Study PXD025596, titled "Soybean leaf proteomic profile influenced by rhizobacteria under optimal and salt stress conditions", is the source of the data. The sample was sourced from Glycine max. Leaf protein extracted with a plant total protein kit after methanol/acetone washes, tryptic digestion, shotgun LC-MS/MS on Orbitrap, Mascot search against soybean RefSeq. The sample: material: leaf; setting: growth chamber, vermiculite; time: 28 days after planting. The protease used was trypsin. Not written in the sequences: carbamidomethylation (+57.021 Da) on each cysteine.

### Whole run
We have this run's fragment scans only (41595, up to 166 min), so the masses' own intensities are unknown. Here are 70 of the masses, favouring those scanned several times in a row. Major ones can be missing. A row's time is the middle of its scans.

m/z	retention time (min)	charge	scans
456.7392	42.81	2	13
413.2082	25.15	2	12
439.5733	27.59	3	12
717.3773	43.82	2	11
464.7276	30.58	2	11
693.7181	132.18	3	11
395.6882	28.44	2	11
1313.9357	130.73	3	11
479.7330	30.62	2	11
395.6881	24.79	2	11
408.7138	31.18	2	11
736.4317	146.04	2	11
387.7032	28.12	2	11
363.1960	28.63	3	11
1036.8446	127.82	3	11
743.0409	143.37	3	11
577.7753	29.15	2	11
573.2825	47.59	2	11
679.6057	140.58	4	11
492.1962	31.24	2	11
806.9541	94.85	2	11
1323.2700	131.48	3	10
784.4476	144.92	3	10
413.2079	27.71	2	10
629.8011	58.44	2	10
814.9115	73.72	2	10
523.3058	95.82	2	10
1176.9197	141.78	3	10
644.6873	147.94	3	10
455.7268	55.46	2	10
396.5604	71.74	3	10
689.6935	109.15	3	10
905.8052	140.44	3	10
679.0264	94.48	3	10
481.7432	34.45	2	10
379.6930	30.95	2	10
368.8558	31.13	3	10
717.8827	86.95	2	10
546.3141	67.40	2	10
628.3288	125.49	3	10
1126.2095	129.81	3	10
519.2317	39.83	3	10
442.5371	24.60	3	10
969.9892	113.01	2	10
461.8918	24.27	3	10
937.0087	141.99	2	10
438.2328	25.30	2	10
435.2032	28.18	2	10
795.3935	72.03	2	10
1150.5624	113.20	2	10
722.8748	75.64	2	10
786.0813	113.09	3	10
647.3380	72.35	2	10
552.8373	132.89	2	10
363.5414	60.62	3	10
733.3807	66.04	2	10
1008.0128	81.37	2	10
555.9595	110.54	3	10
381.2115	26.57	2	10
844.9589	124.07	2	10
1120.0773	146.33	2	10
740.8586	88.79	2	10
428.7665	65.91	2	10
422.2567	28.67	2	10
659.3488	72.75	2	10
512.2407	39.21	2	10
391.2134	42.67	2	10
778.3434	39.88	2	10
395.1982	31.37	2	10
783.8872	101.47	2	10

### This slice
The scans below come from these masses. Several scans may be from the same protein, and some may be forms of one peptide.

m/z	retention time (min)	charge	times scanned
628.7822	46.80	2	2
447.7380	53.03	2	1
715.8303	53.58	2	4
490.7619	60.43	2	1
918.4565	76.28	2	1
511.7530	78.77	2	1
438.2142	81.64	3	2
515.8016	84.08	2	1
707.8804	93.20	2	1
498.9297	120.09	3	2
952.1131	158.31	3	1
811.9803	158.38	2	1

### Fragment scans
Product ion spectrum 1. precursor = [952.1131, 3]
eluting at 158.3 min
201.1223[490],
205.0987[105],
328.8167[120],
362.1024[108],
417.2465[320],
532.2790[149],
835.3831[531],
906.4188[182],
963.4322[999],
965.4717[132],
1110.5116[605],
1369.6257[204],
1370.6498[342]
Peak annotations:
  417.2465 y3 +LER
  532.2790 y4 +D
  835.3831 y7 +STD
  906.4188 y8 +A
  963.4322 y9 +G
  1110.5116 y10 +F
  1369.6257 y13 +TSA
  201.1223 b2 +VT
  205.0987 int(FG)
  362.1024 int(MDD)
Sequence: VTMDDFLNALHEVTSAFGASTDDLER
Posterior probability: 90%
Protein: Vesicle-fusing ATPase (Glyma.07G195900, A0A3P8MS07)

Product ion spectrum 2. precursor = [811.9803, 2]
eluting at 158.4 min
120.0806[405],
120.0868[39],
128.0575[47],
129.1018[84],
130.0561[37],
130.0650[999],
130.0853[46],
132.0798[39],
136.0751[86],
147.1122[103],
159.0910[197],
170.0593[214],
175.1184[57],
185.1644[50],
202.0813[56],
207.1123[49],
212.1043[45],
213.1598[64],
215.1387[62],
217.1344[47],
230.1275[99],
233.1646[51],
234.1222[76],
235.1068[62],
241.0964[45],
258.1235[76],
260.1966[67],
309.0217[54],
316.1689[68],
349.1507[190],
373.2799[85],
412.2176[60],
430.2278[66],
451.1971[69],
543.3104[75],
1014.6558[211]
Peak annotations:
  147.1122 y1 +K
  260.1966 y2 +L
  373.2799 y3 +L
  1014.6558 y9
  235.1068 b2 +FS
  349.1507 b3 +N
  129.1018 y1-H2O
  130.0853 y1-NH3
  207.1123 a2
  430.2278 int(ISQT)
  120.0806 imm(F)
Sequence: FSNFISQTLLVLLK
Posterior probability: 90%
Protein: a variant or close relative of Vesicle-fusing ATPase (Glyma.07G195900, A0A3P8MS07)

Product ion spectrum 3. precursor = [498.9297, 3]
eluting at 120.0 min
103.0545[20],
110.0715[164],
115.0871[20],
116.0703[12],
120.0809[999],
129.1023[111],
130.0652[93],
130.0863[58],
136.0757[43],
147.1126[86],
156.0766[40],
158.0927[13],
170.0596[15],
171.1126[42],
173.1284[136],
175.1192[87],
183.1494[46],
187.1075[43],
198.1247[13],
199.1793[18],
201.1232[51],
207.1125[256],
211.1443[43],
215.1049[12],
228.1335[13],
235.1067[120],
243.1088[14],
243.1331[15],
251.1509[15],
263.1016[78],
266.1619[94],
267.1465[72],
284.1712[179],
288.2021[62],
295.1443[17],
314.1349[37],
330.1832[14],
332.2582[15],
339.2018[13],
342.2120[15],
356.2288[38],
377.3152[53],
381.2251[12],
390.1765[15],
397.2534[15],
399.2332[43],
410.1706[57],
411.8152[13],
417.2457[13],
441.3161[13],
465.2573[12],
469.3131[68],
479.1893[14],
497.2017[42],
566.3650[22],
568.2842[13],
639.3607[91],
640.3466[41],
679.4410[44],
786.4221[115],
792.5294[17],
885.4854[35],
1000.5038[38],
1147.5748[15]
Peak annotations:
  147.1126 y1 +K
  284.1712 y2 +H
  397.2534 y3 +I
  639.3607 y6 +GNA
  786.4221 y7 +F
  885.4854 y8 +V
  1000.5038 y9 +D
  1147.5748 y10 +F
  201.1232 b2 +IS
  129.1023 y1-H2O
  130.0863 y1-NH3
  266.1619 y2-H2O
  267.1465 y2-NH3
  330.1832 b3-H2O
  173.1284 a2
  207.1125 int(SF-CO)
  235.1067 int(SF)
  243.1088 int(GNA)
  251.1509 int(IH)
  263.1016 int(FD)
  295.1443 int(FF)
  390.1765 int(FGNA)
  410.1706 int(FFD)
  497.2017 int(SFFD)
  110.0715 imm(H)
  120.0809 imm(F)
Sequence: ISFFDVFGNAIHK
Posterior probability: 99%
Protein: Purple acid phosphatase (GLYMA_08G093500, C6T9R7)

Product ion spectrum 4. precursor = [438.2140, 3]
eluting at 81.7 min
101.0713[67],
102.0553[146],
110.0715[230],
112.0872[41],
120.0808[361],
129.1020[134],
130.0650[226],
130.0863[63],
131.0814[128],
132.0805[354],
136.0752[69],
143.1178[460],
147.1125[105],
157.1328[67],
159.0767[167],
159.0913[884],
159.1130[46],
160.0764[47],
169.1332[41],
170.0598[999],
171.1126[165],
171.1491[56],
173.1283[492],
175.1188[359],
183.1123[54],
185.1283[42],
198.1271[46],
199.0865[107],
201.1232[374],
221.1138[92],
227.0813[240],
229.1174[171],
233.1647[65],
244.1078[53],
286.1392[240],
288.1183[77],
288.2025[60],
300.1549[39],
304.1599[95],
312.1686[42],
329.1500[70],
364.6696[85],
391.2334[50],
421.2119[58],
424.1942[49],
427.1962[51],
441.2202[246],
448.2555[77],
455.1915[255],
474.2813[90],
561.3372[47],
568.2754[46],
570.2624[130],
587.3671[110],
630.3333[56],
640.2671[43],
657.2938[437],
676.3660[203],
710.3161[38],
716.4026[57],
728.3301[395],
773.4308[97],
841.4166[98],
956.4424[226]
Peak annotations:
  175.1188 y1 +R
  304.1599 y2 +E
  441.2202 y3 +H
  221.1138 y3²⁺
  570.2624 y4 +E
  657.2938 y5 +S
  329.1500 y5²⁺
  728.3301 y6 +A
  364.6696 y6²⁺
  841.4166 y7 +L
  421.2119 y7²⁺
  956.4424 y8 +D
  244.1078 b2 +WG
  424.1942 y3-NH3
  640.2671 y5-NH3
  710.3161 y6-H2O
  286.1392 int(GID)
  288.1183 int(ASE)
  300.1549 int(DLA)
  102.0553 imm(E)
  110.0715 imm(H)
  112.0872 imm(R-NH3)
  159.0913 imm(W)
Sequence: WGIDLASEHER
Posterior probability: 99%
Protein: asparagine--tRNA ligase (LOC100790605, I1K622)

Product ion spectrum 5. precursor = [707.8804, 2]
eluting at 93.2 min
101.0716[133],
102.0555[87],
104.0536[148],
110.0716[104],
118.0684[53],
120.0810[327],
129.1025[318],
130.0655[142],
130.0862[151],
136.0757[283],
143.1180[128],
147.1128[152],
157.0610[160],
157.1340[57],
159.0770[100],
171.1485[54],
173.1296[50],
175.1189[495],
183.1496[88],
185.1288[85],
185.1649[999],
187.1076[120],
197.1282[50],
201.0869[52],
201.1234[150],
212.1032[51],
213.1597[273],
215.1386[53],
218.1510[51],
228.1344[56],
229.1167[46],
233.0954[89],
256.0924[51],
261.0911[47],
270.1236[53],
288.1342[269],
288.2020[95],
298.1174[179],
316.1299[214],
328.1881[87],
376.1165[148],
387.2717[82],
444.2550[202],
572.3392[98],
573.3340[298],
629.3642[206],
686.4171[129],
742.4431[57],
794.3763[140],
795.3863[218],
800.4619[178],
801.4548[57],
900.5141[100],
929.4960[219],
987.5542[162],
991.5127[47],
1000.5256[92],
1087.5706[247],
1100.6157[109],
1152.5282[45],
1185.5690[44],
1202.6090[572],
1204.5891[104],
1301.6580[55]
Peak annotations:
  175.1189 y1 +R
  288.2020 y2 +L
  387.2717 y3 +V
  573.3340 y5 +GE
  686.4171 y6 +L
  800.4619 y7 +N
  929.4960 y8 +E
  1000.5256 y9 +A
  1087.5706 y10 +S
  1202.6090 y11 +D
  1301.6580 y12 +V
  213.1597 b2 +IV
  328.1881 b3 +D
  1185.5690 y11-NH3
  185.1649 a2
  102.0555 imm(E)
Sequence: IVDSAENLGEVLR
Posterior probability: 99%
Protein: Transmembrane 9 superfamily member (LOC100804564, I1KDE2)
Looks chimeric with: EWISSALGPSAVAK (2+), giving y1 147.1128, y2 218.1510, b2 316.1299, y6 572.3392, y7 629.3642, y8 742.4431, y10 900.5141

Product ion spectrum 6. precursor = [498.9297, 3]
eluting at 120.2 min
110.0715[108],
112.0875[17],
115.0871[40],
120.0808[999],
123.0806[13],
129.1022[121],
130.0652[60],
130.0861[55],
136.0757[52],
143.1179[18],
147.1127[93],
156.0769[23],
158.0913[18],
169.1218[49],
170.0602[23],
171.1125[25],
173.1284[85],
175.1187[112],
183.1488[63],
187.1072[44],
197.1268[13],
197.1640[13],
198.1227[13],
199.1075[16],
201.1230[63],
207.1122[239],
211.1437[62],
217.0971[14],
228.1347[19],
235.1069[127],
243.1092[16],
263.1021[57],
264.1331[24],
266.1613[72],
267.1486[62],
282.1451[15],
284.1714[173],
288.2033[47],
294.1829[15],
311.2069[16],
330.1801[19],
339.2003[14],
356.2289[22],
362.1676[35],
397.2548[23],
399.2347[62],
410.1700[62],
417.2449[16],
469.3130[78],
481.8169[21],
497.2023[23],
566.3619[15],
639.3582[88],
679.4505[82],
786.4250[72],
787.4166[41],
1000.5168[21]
The same precursor as scan 3 and at about the same time. Recurring here: that scan's b2, y1, y2, y3, y6, y7 and y9.
Peak annotations:
  147.1127 y1 +K
  284.1714 y2 +H
  397.2548 y3 +I
  639.3582 y6 +GNA
  786.4250 y7 +F
  1000.5168 y9 +DV
  201.1230 b2 +IS
  129.1022 y1-H2O
  130.0861 y1-NH3
  266.1613 y2-H2O
  330.1801 b3-H2O
  173.1284 a2
  207.1122 int(SF-CO)
  217.0971 int(SF-H2O)
  235.1069 int(SF)
  243.1092 int(GNA)
  263.1021 int(FD)
  362.1676 int(FDV)
  410.1700 int(FFD)
  497.2023 int(SFFD)
  110.0715 imm(H)
  120.0808 imm(F)
Sequence: ISFFDVFGNAIHK
Posterior probability: 99%
Protein: Purple acid phosphatase (GLYMA_08G093500, C6T9R7)

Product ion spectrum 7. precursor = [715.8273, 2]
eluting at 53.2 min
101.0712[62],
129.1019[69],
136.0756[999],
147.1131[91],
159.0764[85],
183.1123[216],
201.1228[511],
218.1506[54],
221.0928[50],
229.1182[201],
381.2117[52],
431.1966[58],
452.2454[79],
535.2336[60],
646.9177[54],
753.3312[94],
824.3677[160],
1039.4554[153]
Peak annotations:
  147.1131 y1 +K
  218.1506 y2 +A
  381.2117 y3 +Y
  452.2454 y4 +A
  753.3312 y7 +GED
  824.3677 y8 +A
  1039.4554 y11 +GGT
  229.1182 b2 +EV
  129.1019 y1-H2O
  431.1966 b4-H2O
  201.1228 a2
  159.0764 int(GT)
  136.0756 imm(Y)
Sequence: EVYGGTAGEDAYAK
Posterior probability: 99%
Protein: Uncharacterized protein (LOC100784153, I1JD85)

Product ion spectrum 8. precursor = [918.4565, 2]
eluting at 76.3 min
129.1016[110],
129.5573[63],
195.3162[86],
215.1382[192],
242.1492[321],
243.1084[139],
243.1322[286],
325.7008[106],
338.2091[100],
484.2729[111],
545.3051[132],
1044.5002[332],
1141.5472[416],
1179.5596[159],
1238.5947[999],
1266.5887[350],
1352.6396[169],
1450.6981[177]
Peak annotations:
  545.3051 y5
  1044.5002 y10
  1141.5472 y11 +P
  1238.5947 y12 +P
  1352.6396 y13 +N
  243.1322 b2 +EL
  484.2729 b4 +LQ
  338.2091 b3-H2O
  215.1382 a2
  242.1492 int(LQ)
  243.1084 int(QN)
Sequence: ELLQNPPPSEADVEAAR
Posterior probability: 90%
Protein: asparagine--tRNA ligase (LOC100790605, I1K622)

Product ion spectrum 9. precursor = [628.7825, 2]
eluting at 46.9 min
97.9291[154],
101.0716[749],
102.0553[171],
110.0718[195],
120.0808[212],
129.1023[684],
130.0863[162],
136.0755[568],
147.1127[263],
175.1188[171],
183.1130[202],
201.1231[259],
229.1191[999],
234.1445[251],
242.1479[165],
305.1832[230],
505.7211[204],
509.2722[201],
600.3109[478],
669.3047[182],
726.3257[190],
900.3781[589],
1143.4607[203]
Peak annotations:
  147.1127 y1 +K
  234.1445 y2 +S
  305.1832 y3 +A
  509.2722 y5 +GF
  669.3047 y6 +C
  726.3257 y7 +G
  900.3781 y9 +SS
  1143.4607 y11 +DQ
  229.1191 b2 +LD
  129.1023 y1-H2O
  130.0863 y1-NH3
  505.7211 y10-H2O²⁺
  201.1231 a2
  101.0716 imm(Q)
  120.0808 imm(F)
Sequence: LDQSSGCGFASK
Posterior probability: 99%
Protein: Xyloglucan endotransglucosylase/hydrolase (LOC100807653, K7MLV8)

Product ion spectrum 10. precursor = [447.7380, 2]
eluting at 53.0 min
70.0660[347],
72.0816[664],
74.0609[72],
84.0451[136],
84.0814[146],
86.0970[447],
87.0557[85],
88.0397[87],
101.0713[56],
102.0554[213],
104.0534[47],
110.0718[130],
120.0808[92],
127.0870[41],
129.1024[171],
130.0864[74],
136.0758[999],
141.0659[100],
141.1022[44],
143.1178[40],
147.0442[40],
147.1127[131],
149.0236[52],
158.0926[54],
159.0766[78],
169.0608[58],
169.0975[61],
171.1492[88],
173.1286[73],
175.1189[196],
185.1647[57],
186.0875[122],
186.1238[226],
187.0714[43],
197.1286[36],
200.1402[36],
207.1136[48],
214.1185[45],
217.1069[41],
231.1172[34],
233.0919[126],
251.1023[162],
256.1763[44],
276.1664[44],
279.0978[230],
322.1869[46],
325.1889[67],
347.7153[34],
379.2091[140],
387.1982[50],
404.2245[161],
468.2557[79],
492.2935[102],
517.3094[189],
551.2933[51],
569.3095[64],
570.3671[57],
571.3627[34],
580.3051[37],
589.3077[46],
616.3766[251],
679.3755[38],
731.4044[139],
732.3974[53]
Peak annotations:
  175.1189 y1 +R
  276.1664 y2 +T
  404.2245 y3 +Q
  517.3094 y4 +I
  616.3766 y5 +V
  731.4044 y6 +D
  279.0978 b2 +YD
  158.0926 y1-NH3
  387.1982 y3-NH3
  251.1023 a2
  72.0816 imm(V)
  74.0609 imm(T)
  84.0451 imm(Q-NH3)
  86.0970 imm(L/I)
  88.0397 imm(D)
  101.0713 imm(Q)
  136.0758 imm(Y)
Sequence: YDVIQTR
Posterior probability: 99%
Protein: asparagine--tRNA ligase (LOC100790605, I1K622)

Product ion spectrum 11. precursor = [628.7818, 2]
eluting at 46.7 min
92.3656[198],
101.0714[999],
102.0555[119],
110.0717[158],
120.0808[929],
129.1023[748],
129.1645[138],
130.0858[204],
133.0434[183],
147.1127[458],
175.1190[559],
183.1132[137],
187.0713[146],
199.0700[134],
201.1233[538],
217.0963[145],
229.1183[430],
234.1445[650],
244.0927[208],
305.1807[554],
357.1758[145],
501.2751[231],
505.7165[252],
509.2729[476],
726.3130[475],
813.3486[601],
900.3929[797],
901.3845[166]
Same precursor as scan 9 and at about the same time. The peaks in common include that scan's b2, y1, y2, y3, y5, y7 and y9.
Peak annotations:
  147.1127 y1 +K
  234.1445 y2 +S
  305.1807 y3 +A
  509.2729 y5 +GF
  726.3130 y7 +GC
  813.3486 y8 +S
  900.3929 y9 +S
  229.1183 b2 +LD
  357.1758 b3 +Q
  129.1023 y1-H2O
  130.0858 y1-NH3
  505.7165 y10-H2O²⁺
  201.1233 a2
  244.0927 int(DQ)
  101.0714 imm(Q)
  120.0808 imm(F)
  133.0434 imm(C(cam))
Sequence: LDQSSGCGFASK
Posterior probability: 99%
Protein: Xyloglucan endotransglucosylase/hydrolase (LOC100807653, K7MLV8)

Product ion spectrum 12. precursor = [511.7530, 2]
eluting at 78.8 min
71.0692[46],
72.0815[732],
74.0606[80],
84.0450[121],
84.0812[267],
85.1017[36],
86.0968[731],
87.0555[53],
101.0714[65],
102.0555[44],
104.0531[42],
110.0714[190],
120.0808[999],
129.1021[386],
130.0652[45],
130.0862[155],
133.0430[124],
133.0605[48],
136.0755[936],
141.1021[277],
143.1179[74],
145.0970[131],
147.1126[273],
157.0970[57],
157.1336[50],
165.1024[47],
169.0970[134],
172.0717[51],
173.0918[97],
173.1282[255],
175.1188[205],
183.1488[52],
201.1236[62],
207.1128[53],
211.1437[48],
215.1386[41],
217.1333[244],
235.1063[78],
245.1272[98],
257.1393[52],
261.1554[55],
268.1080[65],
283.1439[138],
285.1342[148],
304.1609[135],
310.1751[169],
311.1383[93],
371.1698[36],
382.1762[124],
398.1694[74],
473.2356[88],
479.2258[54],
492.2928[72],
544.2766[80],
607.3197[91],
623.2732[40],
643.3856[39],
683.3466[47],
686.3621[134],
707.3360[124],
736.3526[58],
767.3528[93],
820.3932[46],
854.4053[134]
Peak annotations:
  147.1126 y1 +K
  310.1751 y2 +Y
  473.2356 y3 +Y
  544.2766 y4 +A
  707.3360 y5 +Y
  854.4053 y6 +F
  169.0970 b2 +AP
  479.2258 b4 +FY
  129.1021 y1-H2O
  130.0862 y1-NH3
  141.1021 a2
  382.1762 int(FYA)
  398.1694 int(YAY)
  84.0812 imm(K-NH3)
  120.0808 imm(F)
  136.0755 imm(Y)
Sequence: APFYAYYK
Posterior probability: 99%
Protein: Xyloglucan endotransglucosylase/hydrolase (LOC100807653, K7MLV8)

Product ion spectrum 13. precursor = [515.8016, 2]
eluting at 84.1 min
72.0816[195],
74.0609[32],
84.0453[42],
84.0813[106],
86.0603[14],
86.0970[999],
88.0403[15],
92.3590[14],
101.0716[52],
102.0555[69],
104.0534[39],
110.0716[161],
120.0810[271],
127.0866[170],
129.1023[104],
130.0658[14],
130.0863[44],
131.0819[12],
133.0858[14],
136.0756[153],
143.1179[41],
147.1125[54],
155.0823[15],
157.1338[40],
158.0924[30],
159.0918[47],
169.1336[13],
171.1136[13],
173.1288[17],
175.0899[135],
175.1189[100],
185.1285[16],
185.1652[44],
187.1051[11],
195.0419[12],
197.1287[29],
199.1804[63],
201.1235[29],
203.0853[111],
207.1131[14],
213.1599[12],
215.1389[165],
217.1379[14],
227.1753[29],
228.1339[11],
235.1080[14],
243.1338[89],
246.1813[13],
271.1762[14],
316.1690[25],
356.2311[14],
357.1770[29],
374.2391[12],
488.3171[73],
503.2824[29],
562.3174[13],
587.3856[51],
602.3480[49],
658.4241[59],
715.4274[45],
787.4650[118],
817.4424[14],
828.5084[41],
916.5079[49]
Peak annotations:
  147.1125 y1 +K
  246.1813 y2 +V
  374.2391 y3 +Q
  503.2824 y4 +E
  602.3480 y5 +V
  715.4274 y6 +L
  828.5084 y7 +L
  203.0853 b2 +AM
  316.1690 b3 +L
  129.1023 y1-H2O
  130.0863 y1-NH3
  356.2311 y3-H2O
  175.0899 a2
  185.1652 int(LV-CO)
  199.1804 int(LL-CO)
  213.1599 int(LV)
  227.1753 int(LL)
  228.1339 int(QV)
  357.1770 int(VEQ)
  72.0816 imm(V)
  84.0453 imm(E-H2O)
  84.0813 imm(K-NH3)
  86.0970 imm(L/I)
  101.0716 imm(Q)
  102.0555 imm(E)
  104.0534 imm(M)
Sequence: AMLLVEQVK
Posterior probability: 99%
Protein: Vesicle-fusing ATPase (Glyma.07G195900, A0A3P8MS07)
Looks chimeric with: IEEAVSLLR (2+), giving y1 175.1189, b2 243.1338, y4 488.3171, y5 587.3856, y6 658.4241, y7 787.4650, y8 916.5079

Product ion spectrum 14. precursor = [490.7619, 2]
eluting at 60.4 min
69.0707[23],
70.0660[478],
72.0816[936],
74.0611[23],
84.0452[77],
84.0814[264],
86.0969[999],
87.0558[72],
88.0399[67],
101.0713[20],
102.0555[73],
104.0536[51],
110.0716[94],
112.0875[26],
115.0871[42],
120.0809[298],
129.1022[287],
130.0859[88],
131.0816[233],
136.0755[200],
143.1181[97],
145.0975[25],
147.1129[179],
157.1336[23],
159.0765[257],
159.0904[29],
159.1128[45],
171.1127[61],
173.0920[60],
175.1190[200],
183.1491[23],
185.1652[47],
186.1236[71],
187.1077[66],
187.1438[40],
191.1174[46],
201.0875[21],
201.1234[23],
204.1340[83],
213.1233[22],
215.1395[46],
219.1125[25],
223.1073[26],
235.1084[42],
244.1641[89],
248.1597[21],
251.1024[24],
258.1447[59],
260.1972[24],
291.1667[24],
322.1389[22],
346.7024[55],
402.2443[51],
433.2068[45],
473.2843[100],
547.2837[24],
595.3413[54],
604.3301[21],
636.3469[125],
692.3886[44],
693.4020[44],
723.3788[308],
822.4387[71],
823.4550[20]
Peak annotations:
  175.1190 y1 +R
  402.2443 y3 +LN
  473.2843 y4 +A
  636.3469 y5 +Y
  723.3788 y6 +S
  159.0765 b2 +SA
  258.1447 b3 +V
  131.0816 a2
  143.1181 int(AV-CO)
  159.1128 int(VS-CO)
  171.1127 int(AV)
  187.1077 int(VS)
  223.1073 int(SY-CO)
  235.1084 int(YA)
  251.1024 int(SY)
  322.1389 int(SYA)
  72.0816 imm(V)
  86.0969 imm(L/I)
  87.0558 imm(N)
  112.0875 imm(R-NH3)
  136.0755 imm(Y)
Sequence: SAVSYALNR
Posterior probability: 99%
Protein: Vesicle-fusing ATPase (Glyma.07G195900, A0A3P8MS07)

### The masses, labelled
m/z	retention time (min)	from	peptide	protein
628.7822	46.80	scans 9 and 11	LDQSSGCGFASK	Xyloglucan endotransglucosylase/hydrolase (K7MLV8)
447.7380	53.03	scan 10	YDVIQTR	asparagine--tRNA ligase (I1K622)
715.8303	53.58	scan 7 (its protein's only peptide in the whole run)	EVYGGTAGEDAYAK	Uncharacterized protein (I1JD85) (rests on one peptide)
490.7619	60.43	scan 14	SAVSYALNR	Vesicle-fusing ATPase (A0A3P8MS07)
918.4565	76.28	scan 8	ELLQNPPPSEADVEAAR	asparagine--tRNA ligase (I1K622)
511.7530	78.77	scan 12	APFYAYYK	Xyloglucan endotransglucosylase/hydrolase (K7MLV8)
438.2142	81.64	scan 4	WGIDLASEHER	asparagine--tRNA ligase (I1K622)
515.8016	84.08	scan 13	AMLLVEQVK	Vesicle-fusing ATPase (A0A3P8MS07)
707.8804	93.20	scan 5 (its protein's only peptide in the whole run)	IVDSAENLGEVLR	Transmembrane 9 superfamily member (I1KDE2) (rests on one peptide)
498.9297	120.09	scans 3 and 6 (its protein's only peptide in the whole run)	ISFFDVFGNAIHK	Purple acid phosphatase (C6T9R7) (rests on one peptide)
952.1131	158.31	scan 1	VTMDDFLNALHEVTSAFGASTDDLER	Vesicle-fusing ATPase (A0A3P8MS07)
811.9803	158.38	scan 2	FSNFISQTLLVLLK	a variant or close relative of Vesicle-fusing ATPase (A0A3P8MS07)

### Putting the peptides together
- Scans 1, 2, 13 and 14: 4 peptides of Vesicle-fusing ATPase (Glyma.07G195900, A0A3P8MS07) or of its close relatives.
- Scans 4, 8 and 10: 3 peptides of asparagine--tRNA ligase (LOC100790605, I1K622). These scans cover residues 219-235, 434-444 and 501-507 of its 567 residues.
- Scans 9, 11 and 12: 2 peptides of Xyloglucan endotransglucosylase/hydrolase (LOC100807653, K7MLV8). These scans cover residues 59-70 and 216-223 of its 292 residues.